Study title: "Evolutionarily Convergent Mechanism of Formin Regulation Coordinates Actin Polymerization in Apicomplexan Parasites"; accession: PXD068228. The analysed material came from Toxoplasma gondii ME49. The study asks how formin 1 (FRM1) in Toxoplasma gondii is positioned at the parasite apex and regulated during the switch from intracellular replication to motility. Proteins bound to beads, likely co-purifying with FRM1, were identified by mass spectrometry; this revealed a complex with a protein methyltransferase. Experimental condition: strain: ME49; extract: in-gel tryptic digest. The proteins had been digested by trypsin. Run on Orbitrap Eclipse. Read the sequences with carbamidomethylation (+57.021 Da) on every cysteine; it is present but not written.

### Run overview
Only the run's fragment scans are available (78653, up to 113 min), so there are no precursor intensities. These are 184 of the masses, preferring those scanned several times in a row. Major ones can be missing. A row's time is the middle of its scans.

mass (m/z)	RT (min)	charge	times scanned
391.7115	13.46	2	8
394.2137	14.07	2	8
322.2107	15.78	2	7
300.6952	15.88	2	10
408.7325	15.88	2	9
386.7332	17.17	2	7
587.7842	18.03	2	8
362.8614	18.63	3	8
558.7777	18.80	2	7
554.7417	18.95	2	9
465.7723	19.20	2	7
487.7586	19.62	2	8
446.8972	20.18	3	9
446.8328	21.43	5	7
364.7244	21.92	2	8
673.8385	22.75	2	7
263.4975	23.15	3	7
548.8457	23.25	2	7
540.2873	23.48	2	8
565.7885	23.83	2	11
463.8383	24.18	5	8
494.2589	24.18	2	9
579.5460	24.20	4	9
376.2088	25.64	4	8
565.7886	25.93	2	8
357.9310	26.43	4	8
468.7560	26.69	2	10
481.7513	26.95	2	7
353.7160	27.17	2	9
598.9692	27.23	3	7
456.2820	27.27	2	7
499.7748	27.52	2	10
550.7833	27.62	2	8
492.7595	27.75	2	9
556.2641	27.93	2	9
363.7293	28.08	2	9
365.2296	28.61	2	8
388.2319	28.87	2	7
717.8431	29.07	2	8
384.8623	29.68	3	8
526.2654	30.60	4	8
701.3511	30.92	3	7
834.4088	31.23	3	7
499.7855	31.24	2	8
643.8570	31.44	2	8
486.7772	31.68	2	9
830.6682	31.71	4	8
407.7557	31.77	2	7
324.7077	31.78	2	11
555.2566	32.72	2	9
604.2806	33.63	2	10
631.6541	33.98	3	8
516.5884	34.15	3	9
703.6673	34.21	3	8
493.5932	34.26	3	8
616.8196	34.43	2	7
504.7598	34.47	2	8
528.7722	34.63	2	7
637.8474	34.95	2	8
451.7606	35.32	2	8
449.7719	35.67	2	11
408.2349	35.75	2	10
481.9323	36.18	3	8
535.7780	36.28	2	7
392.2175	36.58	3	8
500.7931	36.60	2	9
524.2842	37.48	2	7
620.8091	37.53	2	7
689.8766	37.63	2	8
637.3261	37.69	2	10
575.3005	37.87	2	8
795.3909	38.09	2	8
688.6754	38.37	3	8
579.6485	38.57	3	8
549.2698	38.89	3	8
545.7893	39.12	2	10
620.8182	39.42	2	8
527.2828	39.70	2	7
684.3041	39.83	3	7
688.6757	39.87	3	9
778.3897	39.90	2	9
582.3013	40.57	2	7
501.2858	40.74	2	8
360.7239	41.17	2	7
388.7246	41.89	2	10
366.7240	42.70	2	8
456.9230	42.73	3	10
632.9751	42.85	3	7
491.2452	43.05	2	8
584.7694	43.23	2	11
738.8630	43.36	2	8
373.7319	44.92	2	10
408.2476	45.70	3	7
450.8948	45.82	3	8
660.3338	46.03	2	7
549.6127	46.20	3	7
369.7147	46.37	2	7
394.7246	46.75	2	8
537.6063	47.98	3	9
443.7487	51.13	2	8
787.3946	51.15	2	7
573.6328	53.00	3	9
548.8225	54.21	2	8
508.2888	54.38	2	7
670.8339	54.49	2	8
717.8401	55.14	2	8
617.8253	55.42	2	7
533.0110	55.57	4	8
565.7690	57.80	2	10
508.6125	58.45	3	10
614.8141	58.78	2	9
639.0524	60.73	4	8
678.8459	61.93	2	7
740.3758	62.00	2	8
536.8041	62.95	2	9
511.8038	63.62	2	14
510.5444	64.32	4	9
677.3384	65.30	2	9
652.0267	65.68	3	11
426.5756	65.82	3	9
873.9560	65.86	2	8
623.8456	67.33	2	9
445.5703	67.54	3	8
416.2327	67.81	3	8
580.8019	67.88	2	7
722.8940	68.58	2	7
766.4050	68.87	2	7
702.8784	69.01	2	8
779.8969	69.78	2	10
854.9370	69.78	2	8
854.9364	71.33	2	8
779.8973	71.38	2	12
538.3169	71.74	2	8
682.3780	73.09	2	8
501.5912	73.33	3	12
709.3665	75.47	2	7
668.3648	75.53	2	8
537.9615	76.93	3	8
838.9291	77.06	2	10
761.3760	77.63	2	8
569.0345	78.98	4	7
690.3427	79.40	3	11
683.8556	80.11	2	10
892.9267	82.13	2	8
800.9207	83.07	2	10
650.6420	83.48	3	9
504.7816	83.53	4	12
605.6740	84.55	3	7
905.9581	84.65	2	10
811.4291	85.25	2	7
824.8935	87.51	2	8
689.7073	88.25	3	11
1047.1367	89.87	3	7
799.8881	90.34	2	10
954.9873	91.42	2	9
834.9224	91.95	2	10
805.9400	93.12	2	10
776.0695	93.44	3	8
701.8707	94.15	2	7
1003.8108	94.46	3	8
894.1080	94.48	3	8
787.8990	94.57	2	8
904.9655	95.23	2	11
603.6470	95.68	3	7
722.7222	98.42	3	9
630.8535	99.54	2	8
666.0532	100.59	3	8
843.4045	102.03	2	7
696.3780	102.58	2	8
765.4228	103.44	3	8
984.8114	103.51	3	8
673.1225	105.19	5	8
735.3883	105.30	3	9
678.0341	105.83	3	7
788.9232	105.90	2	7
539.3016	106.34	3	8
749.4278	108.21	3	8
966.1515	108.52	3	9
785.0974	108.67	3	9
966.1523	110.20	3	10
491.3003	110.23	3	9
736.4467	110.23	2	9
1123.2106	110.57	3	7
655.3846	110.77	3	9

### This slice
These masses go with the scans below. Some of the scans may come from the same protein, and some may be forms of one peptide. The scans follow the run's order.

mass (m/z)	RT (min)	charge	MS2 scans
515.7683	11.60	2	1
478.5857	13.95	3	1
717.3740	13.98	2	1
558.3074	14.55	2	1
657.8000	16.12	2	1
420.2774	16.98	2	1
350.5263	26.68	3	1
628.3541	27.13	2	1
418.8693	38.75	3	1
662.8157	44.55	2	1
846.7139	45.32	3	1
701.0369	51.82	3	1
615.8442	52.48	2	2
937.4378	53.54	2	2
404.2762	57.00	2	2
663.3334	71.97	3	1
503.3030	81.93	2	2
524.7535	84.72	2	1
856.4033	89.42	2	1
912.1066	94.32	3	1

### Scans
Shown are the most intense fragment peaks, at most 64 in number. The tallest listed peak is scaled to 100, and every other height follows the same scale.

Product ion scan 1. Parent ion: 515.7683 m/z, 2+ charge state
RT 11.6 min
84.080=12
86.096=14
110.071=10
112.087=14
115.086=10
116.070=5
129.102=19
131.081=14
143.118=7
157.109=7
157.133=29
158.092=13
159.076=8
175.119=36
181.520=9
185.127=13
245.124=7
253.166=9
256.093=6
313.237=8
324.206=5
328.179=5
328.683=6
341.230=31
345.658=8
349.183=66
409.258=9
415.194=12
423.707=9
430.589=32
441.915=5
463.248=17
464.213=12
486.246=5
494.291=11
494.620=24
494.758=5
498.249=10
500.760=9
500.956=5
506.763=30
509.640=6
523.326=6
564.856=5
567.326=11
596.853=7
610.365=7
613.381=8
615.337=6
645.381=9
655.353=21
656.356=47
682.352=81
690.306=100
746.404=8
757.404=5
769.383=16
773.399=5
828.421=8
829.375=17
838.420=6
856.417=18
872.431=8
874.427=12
Annotation: 690.306 y6, 682.352 b6, 349.183 y3, 175.119 y1, 341.230 b3, 506.763 p-H2O^2+, 157.133 a2, 856.417 b8, 829.375 y7-NH3, 769.383 b7, 86.096 L/I immonium, 112.087 R-NH3 immonium, 185.127 b2, 158.092 y1-NH3, 464.213 y4, 415.194 y7-NH3^2+, 567.326 b5, 423.707 y7^2+, 828.421 a8, 313.237 a3, 345.658 y6^2+, 157.109 y1-H2O, 245.124 y2-NH3, 324.206 b3-NH3
Top hit: ALRPEDSSR
ID confidence: 99%
Protein: SWI2/SNF2-containing protein RAD16 (RAD16, S8GFC4)

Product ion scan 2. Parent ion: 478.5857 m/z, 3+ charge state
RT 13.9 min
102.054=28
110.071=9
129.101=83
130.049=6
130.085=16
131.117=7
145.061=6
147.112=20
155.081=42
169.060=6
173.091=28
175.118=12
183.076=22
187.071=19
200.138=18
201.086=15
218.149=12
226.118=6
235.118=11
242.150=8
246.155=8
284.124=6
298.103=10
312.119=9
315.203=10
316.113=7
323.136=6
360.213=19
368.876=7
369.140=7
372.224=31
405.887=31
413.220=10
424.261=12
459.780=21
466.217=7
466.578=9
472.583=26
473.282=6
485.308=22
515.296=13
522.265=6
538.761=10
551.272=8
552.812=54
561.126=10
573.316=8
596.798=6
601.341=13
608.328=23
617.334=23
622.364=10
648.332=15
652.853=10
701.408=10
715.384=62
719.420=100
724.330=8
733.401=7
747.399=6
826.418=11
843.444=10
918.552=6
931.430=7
Annotation: 719.420 y7, 129.101 y1-H2O, 552.812 y11^2+, 155.081 internal GP, 372.224 y4, 102.054 a1, 173.091 a2, 472.583 p-H2O^3+, 608.328 y12-H2O^2+, 617.334 y12^2+, 485.308 y5, 183.076 b2-H2O, 459.780 y9^2+, 147.112 y1, 187.071 internal EG, 360.213 y7^2+, 200.138 y2-H2O, 130.085 y1-NH3, 201.086 b2, 515.296 y10-H2O^2+, 424.261 y8^2+, 218.149 y2, 235.118 internal PH, 298.103 internal EGE-H2O, 622.364 y6, 315.203 y3, 652.853 y13^2+, 312.119 b3-H2O, 110.071 H immonium, 551.272 b11-H2O^2+, 573.316 internal PHLGPA, 368.876 y11^3+, 931.430 b9-H2O, 316.113 internal EGE, 466.217 b9-H2O^2+, 369.140 b4-H2O, 169.060 internal EG-H2O, 918.552 y9, 226.118 internal GPA
Top hit: EAEGEAKPHLGPAK
ID confidence: 99%
Protein: SWI2/SNF2-containing protein RAD16 (RAD16, S8GFC4)

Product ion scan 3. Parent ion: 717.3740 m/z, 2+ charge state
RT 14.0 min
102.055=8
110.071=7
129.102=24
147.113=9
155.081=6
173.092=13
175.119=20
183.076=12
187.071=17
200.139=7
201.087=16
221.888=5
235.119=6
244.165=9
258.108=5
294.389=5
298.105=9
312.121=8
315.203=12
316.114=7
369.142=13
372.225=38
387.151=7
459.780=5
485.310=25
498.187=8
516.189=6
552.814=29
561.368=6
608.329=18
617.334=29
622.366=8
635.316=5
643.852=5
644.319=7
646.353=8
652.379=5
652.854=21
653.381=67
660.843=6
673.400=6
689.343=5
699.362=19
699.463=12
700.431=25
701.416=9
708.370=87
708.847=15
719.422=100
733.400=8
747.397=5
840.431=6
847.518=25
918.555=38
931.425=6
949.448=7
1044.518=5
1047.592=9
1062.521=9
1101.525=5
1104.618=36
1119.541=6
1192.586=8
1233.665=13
Same neutral mass as scan 2, at another charge and at about the same time. Recurring here: scan 2's y5, y6, y7, y9, y9^2+, y11^2+, y12^2+ and y13^2+.
Annotation: 719.422 y7, 708.370 p-H2O^2+, 372.225 y4, 918.555 y9, 1104.618 y11, 617.334 y12^2+, 552.814 y11^2+, 485.310 y5, 847.518 y8, 129.102 y1-H2O, 652.854 y13^2+, 608.329 y12-H2O^2+, 187.071 internal EG, 201.087 b2, 173.092 a2, 369.142 b4-H2O, 1233.665 y12, 183.076 b2-H2O, 315.203 y3, 1047.592 y10, 298.105 internal EGE-H2O, 1062.521 b10, 147.113 y1, 102.055 a1, 498.187 b5-H2O, 622.366 y6, 312.121 b3-H2O, 200.139 y2-H2O, 644.319 b13^2+, 110.071 H immonium, 949.448 b9, 387.151 b4, 316.114 internal EGE, 155.081 internal GP, 1119.541 b11, 235.119 internal PH, 931.425 b9-H2O, 516.189 b5, 635.316 b13-H2O^2+, 258.108 internal AEG, 1044.518 b10-H2O, 459.780 y9^2+, 643.852 y13-H2O^2+, 1101.525 b11-H2O
Top hit: EAEGEAKPHLGPAK
ID confidence: 99%
Protein: SWI2/SNF2-containing protein RAD16 (RAD16, S8GFC4)

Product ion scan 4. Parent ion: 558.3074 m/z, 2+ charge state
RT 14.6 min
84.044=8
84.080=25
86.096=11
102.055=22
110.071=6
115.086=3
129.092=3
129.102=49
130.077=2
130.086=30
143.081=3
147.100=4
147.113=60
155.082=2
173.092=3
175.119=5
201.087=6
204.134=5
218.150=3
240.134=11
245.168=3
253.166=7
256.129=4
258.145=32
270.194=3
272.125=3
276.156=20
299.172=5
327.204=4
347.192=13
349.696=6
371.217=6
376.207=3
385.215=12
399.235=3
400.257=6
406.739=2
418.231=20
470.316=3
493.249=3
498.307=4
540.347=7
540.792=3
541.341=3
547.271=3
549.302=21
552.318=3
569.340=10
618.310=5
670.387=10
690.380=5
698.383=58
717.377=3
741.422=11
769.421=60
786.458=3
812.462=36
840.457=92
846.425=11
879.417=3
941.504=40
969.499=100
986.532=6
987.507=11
Annotation: 969.499 b9, 840.457 b8, 769.421 b7, 147.113 y1, 698.383 b6, 129.102 y1-H2O, 941.504 a9, 812.462 a8, 258.145 y2-H2O, 130.086 y1-NH3, 84.080 K-NH3 immonium, 102.055 E immonium, 549.302 p-H2O^2+, 418.231 y4, 276.156 y2, 347.192 y3, 385.215 b7^2+, 741.422 a7, 86.096 L/I immonium, 846.425 y8, 670.387 a6, 569.340 b5, 84.044 E-H2O immonium, 253.166 b2-NH3, 201.087 internal AE, 349.696 b6^2+, 618.310 y6, 498.307 b4, 376.207 b7-H2O^2+, 399.235 b3, 173.092 internal AE-CO, 547.271 y5, 143.081 internal AA, 270.194 b2, 115.086 internal AA-CO, 493.249 y9-NH3^2+, 717.377 y7, 272.125 internal AEA, 552.318 b5-NH3
Top hit: LREVAEAAEK
ID confidence: 99%
Protein: SWI2/SNF2-containing protein RAD16 (RAD16, S8GFC4)

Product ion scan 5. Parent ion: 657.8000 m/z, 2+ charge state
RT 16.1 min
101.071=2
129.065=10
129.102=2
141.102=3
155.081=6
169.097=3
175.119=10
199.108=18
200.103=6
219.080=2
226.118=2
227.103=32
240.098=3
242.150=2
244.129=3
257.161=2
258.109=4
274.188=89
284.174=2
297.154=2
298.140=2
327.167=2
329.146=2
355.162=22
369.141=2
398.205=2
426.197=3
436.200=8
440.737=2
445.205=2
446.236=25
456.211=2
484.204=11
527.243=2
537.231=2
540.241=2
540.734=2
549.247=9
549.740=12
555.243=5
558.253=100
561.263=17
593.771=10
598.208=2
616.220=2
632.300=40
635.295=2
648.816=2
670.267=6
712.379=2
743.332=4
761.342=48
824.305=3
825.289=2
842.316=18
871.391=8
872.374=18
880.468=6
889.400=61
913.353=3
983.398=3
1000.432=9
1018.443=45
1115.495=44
Annotation: 558.253 y10^2+, 274.188 y2, 889.400 y8, 761.342 y7, 1018.443 y9, 1115.495 y10, 632.300 y6, 227.103 internal PE, 446.236 y4, 355.162 internal PEQ, 199.108 internal PE-CO, 872.374 y8-NH3, 561.263 y5, 549.740 y10-NH3^2+, 484.204 internal PEQE, 593.771 y11^2+, 175.119 y1, 129.065 b2, 549.247 y10-H2O^2+, 1000.432 y9-H2O, 871.391 y8-H2O, 436.200 y8-H2O^2+, 200.103 b3, 670.267 internal PEQEAD, 555.243 internal PEQEA, 743.332 y7-H2O, 258.109 internal EQ, 426.197 b5, 240.098 internal EQ-H2O, 141.102 internal AP-CO, 169.097 internal AP, 445.205 y8^2+, 226.118 internal GAP, 297.154 b4, 101.071 a2, 257.161 y2-NH3, 398.205 a5, 298.140 internal APE, 537.231 b6-NH3, 329.146 internal QEA
Top hit: AGAPEQEADGDVR
ID confidence: 99%
Protein: SWI2/SNF2-containing protein RAD16 (RAD16, S8GFC4)

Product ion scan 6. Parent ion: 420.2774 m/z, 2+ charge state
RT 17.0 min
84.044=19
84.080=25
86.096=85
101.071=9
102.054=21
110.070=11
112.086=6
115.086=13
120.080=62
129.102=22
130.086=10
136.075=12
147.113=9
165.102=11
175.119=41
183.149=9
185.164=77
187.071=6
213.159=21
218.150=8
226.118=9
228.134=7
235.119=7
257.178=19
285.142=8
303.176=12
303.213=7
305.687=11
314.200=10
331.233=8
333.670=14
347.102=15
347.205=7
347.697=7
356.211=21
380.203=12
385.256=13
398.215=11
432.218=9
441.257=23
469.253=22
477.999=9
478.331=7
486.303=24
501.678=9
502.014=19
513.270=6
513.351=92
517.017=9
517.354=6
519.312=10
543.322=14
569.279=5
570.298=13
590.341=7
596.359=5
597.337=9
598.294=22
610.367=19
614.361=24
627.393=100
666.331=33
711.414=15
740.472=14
Annotation: 627.393 y5, 513.351 y4, 86.096 L/I immonium, 185.164 a2, 175.119 y1, 84.080 K-NH3 immonium, 213.159 b2, 610.367 y5-NH3, 257.178 y4^2+, 740.472 y6, 305.687 y5-NH3^2+, 314.200 y5^2+, 303.213 y2, 228.134 internal IN, 112.086 R-NH3 immonium
Top hit: VINPIKR
ID confidence: 98%
Protein: SWI2/SNF2-containing protein RAD16 (RAD16, S8GFC4)

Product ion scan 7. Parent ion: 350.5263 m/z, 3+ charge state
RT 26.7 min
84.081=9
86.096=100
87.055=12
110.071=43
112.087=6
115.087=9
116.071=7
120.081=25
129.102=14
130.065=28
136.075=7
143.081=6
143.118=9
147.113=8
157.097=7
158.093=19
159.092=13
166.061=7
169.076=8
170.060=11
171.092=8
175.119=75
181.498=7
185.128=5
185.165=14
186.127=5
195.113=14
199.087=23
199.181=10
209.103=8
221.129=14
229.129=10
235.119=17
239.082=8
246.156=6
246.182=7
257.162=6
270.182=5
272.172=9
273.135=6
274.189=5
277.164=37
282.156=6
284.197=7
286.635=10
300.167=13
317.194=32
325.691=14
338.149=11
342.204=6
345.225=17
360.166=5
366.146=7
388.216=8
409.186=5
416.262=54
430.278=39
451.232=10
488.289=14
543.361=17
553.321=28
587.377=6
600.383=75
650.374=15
Annotation: 175.119 y1, 416.262 y4, 110.071 H immonium, 277.164 y5^2+, 553.321 y5, 158.093 y1-NH3, 345.225 y3, 650.374 y6, 325.691 y6^2+, 159.092 W immonium, 87.055 a1, 273.135 a2, 112.087 R-NH3 immonium, 257.162 y2-NH3, 274.189 y2
Top hit: NWVPHAAVR
ID confidence: 99%
Protein: SWI2/SNF2-containing protein RAD16 (RAD16, S8GFC4)

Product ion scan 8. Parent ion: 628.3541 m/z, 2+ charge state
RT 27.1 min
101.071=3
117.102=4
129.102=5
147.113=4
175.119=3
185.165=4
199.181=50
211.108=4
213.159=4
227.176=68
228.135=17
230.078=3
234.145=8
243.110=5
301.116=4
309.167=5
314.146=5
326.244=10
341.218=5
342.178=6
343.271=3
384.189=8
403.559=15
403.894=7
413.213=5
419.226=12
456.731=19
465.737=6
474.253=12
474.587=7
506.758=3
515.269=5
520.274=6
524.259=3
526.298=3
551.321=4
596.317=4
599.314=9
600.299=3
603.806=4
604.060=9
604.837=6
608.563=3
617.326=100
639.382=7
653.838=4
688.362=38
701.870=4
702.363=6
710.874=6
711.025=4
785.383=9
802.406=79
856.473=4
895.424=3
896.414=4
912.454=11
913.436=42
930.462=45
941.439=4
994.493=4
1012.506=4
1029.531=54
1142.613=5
Annotation: 617.326 y6, 802.406 y8, 227.176 b2, 1029.531 y10, 199.181 a2, 930.462 y9, 913.436 y9-NH3, 688.362 y7, 456.731 y9-H2O^2+, 228.135 internal VQ, 419.226 y4, 912.454 y9-H2O, 326.244 b3, 599.314 y6-H2O, 785.383 y8-NH3, 234.145 y2, 384.189 internal NAPT, 639.382 b6, 342.178 internal VQN, 520.274 y5, 465.737 y9^2+, 129.102 y1-H2O, 309.167 y6^2+, 413.213 internal VQNA, 243.110 internal QN, 341.218 internal LVQ, 314.146 internal QNA, 1142.613 y11, 515.269 y10^2+, 185.165 internal LV-CO, 213.159 internal LV, 1012.506 y10-NH3, 147.113 y1, 551.321 b5-NH3, 600.299 y6-NH3, 101.071 Q immonium, 506.758 y10-NH3^2+
Top hit: LLVQNAPTGQSK
ID confidence: 99%
Protein: SWI2/SNF2-containing protein RAD16 (RAD16, S8GFC4)

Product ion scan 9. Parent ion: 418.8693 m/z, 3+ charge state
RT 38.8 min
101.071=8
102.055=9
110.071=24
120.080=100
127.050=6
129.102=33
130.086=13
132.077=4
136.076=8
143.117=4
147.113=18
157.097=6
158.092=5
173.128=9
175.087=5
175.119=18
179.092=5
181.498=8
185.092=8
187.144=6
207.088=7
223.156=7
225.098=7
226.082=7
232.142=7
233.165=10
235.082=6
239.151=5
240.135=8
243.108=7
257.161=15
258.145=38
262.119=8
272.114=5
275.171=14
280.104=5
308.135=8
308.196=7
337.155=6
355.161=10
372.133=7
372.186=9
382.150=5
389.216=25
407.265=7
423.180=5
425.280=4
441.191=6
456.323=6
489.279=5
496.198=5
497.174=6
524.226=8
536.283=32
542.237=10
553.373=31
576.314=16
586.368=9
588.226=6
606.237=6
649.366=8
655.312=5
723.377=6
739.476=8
Annotation: 120.080 F immonium, 258.145 y2-NH3, 129.102 y1-H2O, 536.283 y4, 389.216 y3, 110.071 H immonium, 147.113 y1, 257.161 y2-H2O, 275.171 y2, 130.086 y1-NH3, 542.237 b5-CH4SO, 372.186 y3-NH3, 262.119 internal FN, 101.071 Q immonium, 308.135 b3-CH4SO, 649.366 y5, 225.098 internal SH, 243.108 internal NQ, 372.133 b3, 207.088 internal SH-H2O, 588.226 b5-H2O, 606.237 b5
Top hit: M(ox)SHFSLFNQK
ID confidence: 99%
Protein: SWI2/SNF2-containing protein RAD16 (RAD16, S8GFC4)

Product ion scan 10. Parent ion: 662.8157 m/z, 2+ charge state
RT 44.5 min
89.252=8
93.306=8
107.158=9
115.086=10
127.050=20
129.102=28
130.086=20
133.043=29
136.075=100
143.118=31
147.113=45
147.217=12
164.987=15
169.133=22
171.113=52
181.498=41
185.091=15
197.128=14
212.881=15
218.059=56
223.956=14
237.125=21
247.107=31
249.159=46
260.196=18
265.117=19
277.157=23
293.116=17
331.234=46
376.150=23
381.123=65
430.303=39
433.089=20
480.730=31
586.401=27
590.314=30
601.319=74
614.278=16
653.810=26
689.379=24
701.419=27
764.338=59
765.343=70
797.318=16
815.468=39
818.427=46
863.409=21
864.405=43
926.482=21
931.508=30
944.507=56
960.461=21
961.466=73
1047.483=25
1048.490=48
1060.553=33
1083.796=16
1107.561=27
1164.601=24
Annotation: 136.075 Y immonium, 381.123 b3, 218.059 b2, 944.507 y9, 331.234 y3, 147.113 y1, 815.468 y8, 430.303 y4, 133.043 a1, 129.102 y1-H2O, 701.419 y7, 1107.561 y10, 653.810 p-H2O^2+, 1164.601 y11, 130.086 y1-NH3, 260.196 y2
Top hit: CGYENDGVVALK
ID confidence: 99%
Protein: SWI2/SNF2-containing protein RAD16 (RAD16, S8GFC4)
Apparently also in the isolation window: YTEIEVAAETAK/2 at m/z 662.83, with 265.117 b2, 590.314 y6, 689.379 y7, 818.427 y8, 931.508 y9, 1060.553 y10

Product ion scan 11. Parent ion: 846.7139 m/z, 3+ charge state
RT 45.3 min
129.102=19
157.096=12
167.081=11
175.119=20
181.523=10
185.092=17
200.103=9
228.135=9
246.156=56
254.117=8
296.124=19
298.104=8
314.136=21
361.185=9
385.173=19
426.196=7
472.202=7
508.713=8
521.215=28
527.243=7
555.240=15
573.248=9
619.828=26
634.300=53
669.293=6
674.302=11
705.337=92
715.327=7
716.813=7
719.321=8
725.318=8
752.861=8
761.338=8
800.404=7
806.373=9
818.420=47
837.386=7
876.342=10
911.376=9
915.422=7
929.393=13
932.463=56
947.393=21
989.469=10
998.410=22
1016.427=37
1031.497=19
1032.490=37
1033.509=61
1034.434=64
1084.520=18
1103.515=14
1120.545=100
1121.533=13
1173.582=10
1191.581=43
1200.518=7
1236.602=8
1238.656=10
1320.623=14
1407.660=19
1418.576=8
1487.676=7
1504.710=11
Annotation: 1120.545 y10, 705.337 y6, 1034.434 b10, 1033.509 y9, 246.156 y2, 932.463 y8, 634.300 y5, 818.420 y7, 1191.581 y11, 1016.427 b10-H2O, 521.215 y4, 314.136 internal PSE, 947.393 b9, 175.119 y1, 296.124 internal PSE-H2O, 385.173 internal PSEA, 1407.660 y13, 185.092 internal SP, 555.240 b5-H2O, 1320.623 y12, 1103.515 y10-NH3, 929.393 b9-H2O, 157.096 internal SP-CO, 1504.710 y14, 167.081 internal SP-H2O, 674.302 b6, 1173.582 y11-H2O, 573.248 b5, 361.185 y3, 228.135 internal NL, 752.861 y14^2+, 508.713 b10-H2O^2+, 298.104 b3-H2O, 761.338 b7, 426.196 b4-H2O, 1200.518 b12-H2O, 800.404 y7-H2O, 1487.676 y14-NH3, 472.202 internal PSEAS
Top hit: EGEKETSDASPSEASTNLALCDAR
ID confidence: 99%
Protein: SWI2/SNF2-containing protein RAD16 (RAD16, S8GFC4)

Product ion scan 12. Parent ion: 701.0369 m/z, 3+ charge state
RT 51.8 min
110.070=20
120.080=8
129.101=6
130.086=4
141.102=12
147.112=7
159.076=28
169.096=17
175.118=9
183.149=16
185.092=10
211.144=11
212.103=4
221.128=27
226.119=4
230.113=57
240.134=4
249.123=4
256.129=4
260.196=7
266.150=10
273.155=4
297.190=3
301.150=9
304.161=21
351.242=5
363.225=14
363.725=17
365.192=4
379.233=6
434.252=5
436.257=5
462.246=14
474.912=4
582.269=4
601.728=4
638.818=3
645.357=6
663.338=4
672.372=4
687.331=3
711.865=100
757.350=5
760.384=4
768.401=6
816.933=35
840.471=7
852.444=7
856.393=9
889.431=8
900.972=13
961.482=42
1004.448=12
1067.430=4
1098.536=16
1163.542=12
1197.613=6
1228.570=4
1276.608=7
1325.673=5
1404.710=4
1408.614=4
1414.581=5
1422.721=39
Annotation: 711.865 y14^2+, 230.113 b3, 961.482 y9, 1422.721 y14, 816.933 y16^2+, 159.076 b2, 110.070 H immonium, 169.096 internal AP, 183.149 internal PL-CO, 1098.536 y10, 462.246 internal PGAVH, 900.972 y18^2+, 141.102 internal AP-CO, 211.144 internal PL, 266.150 internal PAP, 185.092 internal PS, 301.150 b4, 147.112 y1, 852.444 y17^2+, 260.196 y2, 129.101 y1-H2O, 768.401 y15^2+, 379.233 internal PAPL, 1197.613 y11, 1325.673 y13, 436.257 internal PLPGA, 212.103 b3-H2O, 130.086 y1-NH3, 365.192 internal GAVH, 226.119 internal PGA, 240.134 internal AAP, 663.338 y13^2+, 1404.710 y14-H2O, 273.155 a4
Top hit: TGAAPAPLPGAVHPSSATEEIK
ID confidence: 99%
Protein: SWI2/SNF2-containing protein RAD16 (RAD16, S8GFC4)

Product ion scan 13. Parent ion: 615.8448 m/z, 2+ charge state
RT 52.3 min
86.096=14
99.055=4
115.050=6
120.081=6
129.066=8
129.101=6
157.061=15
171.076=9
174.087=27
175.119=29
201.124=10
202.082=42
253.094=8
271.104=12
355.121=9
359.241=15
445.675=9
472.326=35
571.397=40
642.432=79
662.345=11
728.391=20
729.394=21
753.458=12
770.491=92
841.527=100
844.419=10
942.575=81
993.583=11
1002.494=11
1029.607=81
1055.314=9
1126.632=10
Annotation: 841.527 y8, 770.491 y7, 942.575 y9, 1029.607 y10, 642.432 y6, 202.082 b2, 571.397 y5, 472.326 y4, 175.119 y1, 174.087 a2, 359.241 y3, 86.096 L/I immonium, 753.458 y7-NH3, 271.104 b3-H2O
Top hit: NSSTAQAVLALR
ID confidence: 99%
Protein: SWI2/SNF2-containing protein RAD16 (RAD16, S8GFC4)

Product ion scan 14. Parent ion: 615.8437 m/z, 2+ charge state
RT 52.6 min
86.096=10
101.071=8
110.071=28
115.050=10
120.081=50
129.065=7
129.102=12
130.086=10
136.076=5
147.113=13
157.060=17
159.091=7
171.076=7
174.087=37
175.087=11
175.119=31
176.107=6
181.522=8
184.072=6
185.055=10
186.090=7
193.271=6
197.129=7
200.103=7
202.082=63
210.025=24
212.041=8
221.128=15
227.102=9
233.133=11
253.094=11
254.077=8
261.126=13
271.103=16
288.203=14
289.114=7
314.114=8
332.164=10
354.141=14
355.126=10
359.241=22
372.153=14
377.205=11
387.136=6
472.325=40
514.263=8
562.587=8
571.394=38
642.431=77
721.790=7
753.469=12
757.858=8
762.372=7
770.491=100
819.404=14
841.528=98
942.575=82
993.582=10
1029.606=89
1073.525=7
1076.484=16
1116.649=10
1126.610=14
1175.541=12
The same precursor as scan 13 and at about the same time. The peaks in common include that scan's y3, y4, y5, y6, y7, y8, y9 and y10.
Annotation: 770.491 y7, 841.528 y8, 1029.606 y10, 942.575 y9, 642.431 y6, 202.082 b2, 472.325 y4, 571.394 y5, 174.087 a2, 175.119 y1, 359.241 y3, 271.103 b3-H2O, 288.203 y2, 372.153 b4-H2O, 753.469 y7-NH3, 185.055 b2-NH3, 1116.649 y11, 86.096 L/I immonium, 101.071 Q immonium, 200.103 internal AQ, 289.114 b3, 184.072 b2-H2O
Top hit: NSSTAQAVLALR
ID confidence: 99%
Protein: SWI2/SNF2-containing protein RAD16 (RAD16, S8GFC4)

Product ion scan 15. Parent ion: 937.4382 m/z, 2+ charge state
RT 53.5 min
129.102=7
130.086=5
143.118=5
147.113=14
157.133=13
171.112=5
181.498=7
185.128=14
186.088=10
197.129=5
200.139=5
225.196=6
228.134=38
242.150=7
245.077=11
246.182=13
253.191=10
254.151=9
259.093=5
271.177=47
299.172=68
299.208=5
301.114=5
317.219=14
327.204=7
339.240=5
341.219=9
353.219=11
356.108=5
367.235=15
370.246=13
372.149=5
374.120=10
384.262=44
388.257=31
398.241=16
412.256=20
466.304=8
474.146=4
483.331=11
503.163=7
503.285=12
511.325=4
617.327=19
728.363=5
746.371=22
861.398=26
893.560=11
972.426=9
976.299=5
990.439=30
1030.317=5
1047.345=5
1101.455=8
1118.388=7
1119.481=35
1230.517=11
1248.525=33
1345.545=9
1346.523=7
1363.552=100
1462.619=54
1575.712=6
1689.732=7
Annotation: 1363.552 y12, 299.172 b4, 1462.619 y13, 271.177 a4, 384.262 a5, 228.134 internal GGL, 1119.481 y10, 1248.525 y11, 388.257 y4, 990.439 y9, 861.398 y8, 746.371 y7, 412.256 b5, 617.327 y6, 317.219 y3, 185.128 b2, 147.113 y1, 246.182 y2, 370.246 y4-H2O, 157.133 a2, 503.285 y5, 483.331 a6, 245.077 internal DE, 1230.517 y11-H2O, 374.120 internal DEE, 186.088 internal AGG, 1345.545 y12-H2O, 972.426 y9-H2O, 1346.523 y12-NH3, 327.204 internal GGLV, 242.150 b3, 503.163 internal DEEE, 129.102 y1-H2O, 1575.712 y14, 143.118 internal GL-CO, 171.112 internal GL, 356.108 internal DEE-H2O, 130.086 y1-NH3, 259.093 internal EE, 301.114 internal NDA, 372.149 internal NDAA, 299.208 y3-H2O, 728.363 y7-H2O, 474.146 internal DEND, 511.325 b6
Top hit: LAGGLVDEEEDENDAAVK
ID confidence: 99%
Protein: SWI2/SNF2-containing protein RAD16 (RAD16, S8GFC4)

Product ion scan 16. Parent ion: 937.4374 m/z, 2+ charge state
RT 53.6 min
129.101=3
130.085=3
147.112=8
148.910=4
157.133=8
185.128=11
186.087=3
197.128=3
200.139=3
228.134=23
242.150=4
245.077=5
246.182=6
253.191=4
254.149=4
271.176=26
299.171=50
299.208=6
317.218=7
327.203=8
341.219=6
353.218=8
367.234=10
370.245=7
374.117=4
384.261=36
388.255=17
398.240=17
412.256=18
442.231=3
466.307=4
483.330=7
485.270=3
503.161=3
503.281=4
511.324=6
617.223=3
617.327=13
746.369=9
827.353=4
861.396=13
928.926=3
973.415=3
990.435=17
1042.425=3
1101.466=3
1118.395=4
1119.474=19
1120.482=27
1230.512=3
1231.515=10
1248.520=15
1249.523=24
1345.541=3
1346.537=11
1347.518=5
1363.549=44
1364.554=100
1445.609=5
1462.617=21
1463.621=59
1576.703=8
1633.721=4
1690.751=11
The same precursor as scan 15 and at about the same time. Recurring here: that scan's y6, y7, y8, y9, y10, y11, y12 and y13.
Annotation: 299.171 b4, 1363.549 y12, 384.261 a5, 271.176 a4, 228.134 internal GGL, 1462.617 y13, 1119.474 y10, 412.256 b5, 388.255 y4, 990.435 y9, 1248.520 y11, 861.396 y8, 617.327 y6, 185.128 b2, 746.369 y7, 327.203 internal GGLV, 157.133 a2, 147.112 y1, 317.218 y3, 370.245 y4-H2O, 483.330 a6, 511.324 b6, 246.182 y2, 299.208 y3-H2O, 245.077 internal DE, 503.281 y5, 374.117 internal DEE, 242.150 b3, 973.415 y9-NH3, 1230.512 y11-H2O, 129.101 y1-H2O, 485.270 y5-H2O, 130.085 y1-NH3, 186.087 internal AGG, 928.926 p-NH3^2+, 1101.466 y10-H2O, 1345.541 y12-H2O, 503.161 internal DEEE
Top hit: LAGGLVDEEEDENDAAVK
ID confidence: 99%
Protein: SWI2/SNF2-containing protein RAD16 (RAD16, S8GFC4)

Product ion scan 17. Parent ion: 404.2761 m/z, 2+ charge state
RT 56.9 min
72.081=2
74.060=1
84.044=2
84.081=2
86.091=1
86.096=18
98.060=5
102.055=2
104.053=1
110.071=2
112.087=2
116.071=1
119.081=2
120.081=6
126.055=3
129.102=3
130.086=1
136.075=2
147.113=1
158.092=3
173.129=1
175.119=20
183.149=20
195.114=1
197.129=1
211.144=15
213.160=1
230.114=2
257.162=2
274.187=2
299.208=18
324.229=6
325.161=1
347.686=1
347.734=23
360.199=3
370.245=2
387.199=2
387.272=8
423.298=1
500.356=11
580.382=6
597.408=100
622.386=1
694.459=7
Annotation: 597.408 y5, 347.734 y6^2+, 183.149 a2, 175.119 y1, 86.096 L/I immonium, 299.208 y5^2+, 211.144 b2, 500.356 y4, 387.272 y3, 694.459 y6, 580.382 y5-NH3, 324.229 internal PLI, 158.092 y1-NH3, 112.087 R-NH3 immonium, 370.245 y3-NH3, 274.187 y2, 72.081 V immonium, 257.162 y2-NH3, 423.298 internal PLIV, 195.114 internal PP, 213.160 internal IV
Top hit: LPPLIVR
ID confidence: 99%
Protein: SWI2/SNF2-containing protein RAD16 (RAD16, S8GFC4)

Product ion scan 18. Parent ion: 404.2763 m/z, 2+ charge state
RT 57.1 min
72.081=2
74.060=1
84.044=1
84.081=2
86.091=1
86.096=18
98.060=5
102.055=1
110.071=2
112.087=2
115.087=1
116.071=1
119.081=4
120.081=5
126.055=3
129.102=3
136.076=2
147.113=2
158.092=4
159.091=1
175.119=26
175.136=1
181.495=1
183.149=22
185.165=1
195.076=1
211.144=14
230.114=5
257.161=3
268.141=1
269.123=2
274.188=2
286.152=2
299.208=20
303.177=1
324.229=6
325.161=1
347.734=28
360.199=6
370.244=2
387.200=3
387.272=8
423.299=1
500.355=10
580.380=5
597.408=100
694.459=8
Same precursor as scan 17 and at about the same time. The peaks in common include that scan's y1, y2, y3, y4, y5, y5^2+, y6 and y6^2+.
Annotation: 597.408 y5, 347.734 y6^2+, 175.119 y1, 183.149 a2, 299.208 y5^2+, 86.096 L/I immonium, 211.144 b2, 500.355 y4, 694.459 y6, 387.272 y3, 324.229 internal PLI, 580.380 y5-NH3, 158.092 y1-NH3, 257.161 y2-NH3, 274.188 y2, 72.081 V immonium, 112.087 R-NH3 immonium, 370.244 y3-NH3, 423.299 internal PLIV
Top hit: LPPLIVR
ID confidence: 99%
Protein: SWI2/SNF2-containing protein RAD16 (RAD16, S8GFC4)

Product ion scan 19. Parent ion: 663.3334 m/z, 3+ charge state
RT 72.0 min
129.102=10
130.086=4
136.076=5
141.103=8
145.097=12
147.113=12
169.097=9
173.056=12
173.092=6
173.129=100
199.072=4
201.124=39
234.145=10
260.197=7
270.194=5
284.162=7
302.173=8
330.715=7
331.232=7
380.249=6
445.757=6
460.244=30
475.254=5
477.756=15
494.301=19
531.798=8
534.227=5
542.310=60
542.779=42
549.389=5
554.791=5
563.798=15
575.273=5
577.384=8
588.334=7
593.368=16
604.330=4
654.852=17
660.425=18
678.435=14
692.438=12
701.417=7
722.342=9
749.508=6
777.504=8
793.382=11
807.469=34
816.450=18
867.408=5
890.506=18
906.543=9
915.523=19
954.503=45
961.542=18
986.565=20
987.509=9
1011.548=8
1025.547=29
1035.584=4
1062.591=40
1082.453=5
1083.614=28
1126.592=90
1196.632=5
Annotation: 460.244 y4, 660.425 b6-H2O, 678.435 b6, 147.113 y1, 793.382 y7, 234.145 y2, 129.102 y1-H2O, 906.543 b8, 722.342 y6, 577.384 b5, 777.504 b7, 330.715 b6-H2O^2+, 749.508 a7, 380.249 b7-H2O^2+, 173.092 y3-H2O^2+, 549.389 a5, 1082.453 y9, 575.273 y5, 270.194 b2, 130.086 y1-NH3, 1035.584 b9
Top hit: RLPPLTVEECAFDPESK
ID confidence: 99%
Protein: SWI2/SNF2-containing protein RAD16 (RAD16, S8GFC4)

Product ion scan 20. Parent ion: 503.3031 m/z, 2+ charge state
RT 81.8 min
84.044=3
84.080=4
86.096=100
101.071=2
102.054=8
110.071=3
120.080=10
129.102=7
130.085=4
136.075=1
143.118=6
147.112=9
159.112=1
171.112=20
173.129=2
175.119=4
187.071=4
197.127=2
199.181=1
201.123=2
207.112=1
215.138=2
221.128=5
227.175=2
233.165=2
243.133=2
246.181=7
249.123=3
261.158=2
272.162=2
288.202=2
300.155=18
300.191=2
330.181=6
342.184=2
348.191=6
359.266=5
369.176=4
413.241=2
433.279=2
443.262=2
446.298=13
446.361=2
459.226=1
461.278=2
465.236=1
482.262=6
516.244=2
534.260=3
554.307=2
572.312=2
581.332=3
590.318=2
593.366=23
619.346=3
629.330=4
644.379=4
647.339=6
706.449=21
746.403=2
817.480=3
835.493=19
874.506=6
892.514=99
Annotation: 86.096 L/I immonium, 892.514 y8, 593.366 y5, 706.449 y6, 171.112 b2, 835.493 y7, 300.155 b3, 446.298 y4, 120.080 F immonium, 147.112 y1, 102.054 E immonium, 246.181 y2, 129.102 y1-H2O, 348.191 internal LFS, 647.339 b6, 143.118 a2, 330.181 internal LFS-H2O, 874.506 y8-H2O, 359.266 y3, 629.330 b6-H2O, 130.085 y1-NH3, 187.071 internal GE, 84.080 K-NH3 immonium, 619.346 a6, 84.044 E-H2O immonium, 817.480 y7-H2O, 201.123 internal SL, 261.158 internal LF, 233.165 internal LF-CO, 243.133 internal EL, 215.138 y4-NH3^2+, 173.129 internal SL-CO, 300.191 internal SLV, 272.162 a3, 413.241 b4, 461.278 internal LFSL
Top hit: IGELFSLVK
ID confidence: 99%
Protein: SWI2/SNF2-containing protein RAD16 (RAD16, S8GFC4)

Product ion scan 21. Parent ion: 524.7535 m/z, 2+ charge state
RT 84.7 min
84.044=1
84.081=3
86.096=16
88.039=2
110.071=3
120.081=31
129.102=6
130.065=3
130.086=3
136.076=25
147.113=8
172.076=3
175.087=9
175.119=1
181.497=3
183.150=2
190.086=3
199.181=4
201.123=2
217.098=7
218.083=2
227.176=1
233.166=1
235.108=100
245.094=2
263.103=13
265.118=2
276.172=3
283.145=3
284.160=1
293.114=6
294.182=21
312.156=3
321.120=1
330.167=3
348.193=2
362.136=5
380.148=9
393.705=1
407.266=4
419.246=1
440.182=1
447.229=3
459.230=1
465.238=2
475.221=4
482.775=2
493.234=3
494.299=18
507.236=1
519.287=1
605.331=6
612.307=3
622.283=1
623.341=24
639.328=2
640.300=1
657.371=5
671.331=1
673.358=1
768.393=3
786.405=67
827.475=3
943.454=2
Annotation: 235.108 a2, 786.405 y6, 120.081 F immonium, 136.076 Y immonium, 623.341 y5, 294.182 y2, 494.299 y4, 86.096 L/I immonium, 263.103 b2, 380.148 internal YES, 147.113 y1, 293.114 internal YE, 605.331 y5-H2O, 129.102 y1-H2O, 362.136 internal YES-H2O, 407.266 y3, 84.081 K-NH3 immonium, 330.167 internal ESL, 130.086 y1-NH3, 768.393 y6-H2O, 493.234 internal YESL, 312.156 internal ESL-H2O, 276.172 y2-H2O, 88.039 a1, 201.123 internal SL, 245.094 b2-H2O, 265.118 internal YE-CO, 348.193 internal SLF, 440.182 internal FYE, 84.044 E-H2O immonium, 393.705 y6^2+
Top hit: DFYESLFK
ID confidence: 99%
Protein: SWI2/SNF2-containing protein RAD16 (RAD16, S8GFC4)

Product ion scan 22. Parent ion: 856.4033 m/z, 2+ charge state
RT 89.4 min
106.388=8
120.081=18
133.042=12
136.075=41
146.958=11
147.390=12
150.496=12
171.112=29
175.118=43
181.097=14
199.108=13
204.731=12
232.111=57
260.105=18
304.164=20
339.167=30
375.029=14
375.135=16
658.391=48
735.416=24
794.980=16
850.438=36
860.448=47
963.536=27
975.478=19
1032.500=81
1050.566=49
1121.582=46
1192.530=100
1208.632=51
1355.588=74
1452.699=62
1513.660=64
Annotation: 1452.699 y14, 232.111 a2, 1208.632 y12, 1050.566 y10, 1121.582 y11, 175.118 y1, 850.438 y8, 963.536 y9, 735.416 y7, 260.105 b2, 120.081 F immonium, 375.135 b3, 133.042 a1
Top hit: CVDESASLDALFSAAR
ID confidence: 99%
Protein: SWI2/SNF2-containing protein RAD16 (RAD16, S8GFC4)

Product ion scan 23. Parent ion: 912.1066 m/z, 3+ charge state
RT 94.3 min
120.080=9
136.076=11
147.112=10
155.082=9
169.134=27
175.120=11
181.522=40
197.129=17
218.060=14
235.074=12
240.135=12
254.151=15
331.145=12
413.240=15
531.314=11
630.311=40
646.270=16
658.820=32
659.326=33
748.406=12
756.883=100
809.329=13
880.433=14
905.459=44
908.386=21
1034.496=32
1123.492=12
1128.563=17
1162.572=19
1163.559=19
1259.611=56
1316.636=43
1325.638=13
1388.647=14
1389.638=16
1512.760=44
Annotation: 756.883 y16^2+, 1259.611 y13, 1512.760 y16, 905.459 y9, 1316.636 y14, 630.311 y13^2+, 659.326 y14^2+ isotope, 658.820 y14^2+, 1034.496 y10, 169.134 internal VP-CO, 908.386 b7, 1162.572 y12, 197.129 internal VP, 646.270 b5, 254.151 internal PVG, 218.060 b2, 809.329 b6, 1123.492 b9, 331.145 b3, 531.314 y5, 136.076 Y immonium, 147.112 y1, 155.082 internal GP
Top hit: GCLWEYVQSVPVGPGAEGTSEALAEK
ID confidence: 99%
Protein: SWI2/SNF2-containing protein RAD16 (RAD16, S8GFC4)

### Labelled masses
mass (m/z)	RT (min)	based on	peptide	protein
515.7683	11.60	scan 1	ALRPEDSSR	RAD16
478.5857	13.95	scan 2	EAEGEAKPHLGPAK	RAD16
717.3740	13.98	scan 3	EAEGEAKPHLGPAK	RAD16
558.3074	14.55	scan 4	LREVAEAAEK	RAD16
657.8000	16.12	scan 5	AGAPEQEADGDVR	RAD16
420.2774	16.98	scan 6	VINPIKR	RAD16
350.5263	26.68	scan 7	NWVPHAAVR	RAD16
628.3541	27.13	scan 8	LLVQNAPTGQSK	RAD16
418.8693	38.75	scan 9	M(ox)SHFSLFNQK	RAD16
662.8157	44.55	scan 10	CGYENDGVVALK	RAD16
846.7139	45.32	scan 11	EGEKETSDASPSEASTNLALCDAR	RAD16
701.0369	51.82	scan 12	TGAAPAPLPGAVHPSSATEEIK	RAD16
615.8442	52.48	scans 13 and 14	NSSTAQAVLALR	RAD16
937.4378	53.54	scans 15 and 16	LAGGLVDEEEDENDAAVK	RAD16
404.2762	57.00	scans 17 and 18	LPPLIVR	RAD16
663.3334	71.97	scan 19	RLPPLTVEECAFDPESK	RAD16
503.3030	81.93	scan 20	IGELFSLVK	RAD16
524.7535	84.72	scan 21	DFYESLFK	RAD16
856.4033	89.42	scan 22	CVDESASLDALFSAAR	RAD16
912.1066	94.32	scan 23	GCLWEYVQSVPVGPGAEGTSEALAEK	RAD16

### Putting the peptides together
- Scans 1, 2, 3, 4, 5, 6, 7, 8, 9, 10, 11, 12, 13, 14, 15, 16, 17, 18, 19, 20, 21, 22 and 23: 19 peptides of SWI2/SNF2-containing protein RAD16 (RAD16, S8GFC4). These scans cover residues 9-50, 65-76, 348-356, 807-816, 956-995, 1023-1034, 1061-1073, 1086-1123, 1157-1165, 1205-1233, 1258-1264, 1276-1283 and 1374-1399 of its 1700 residues.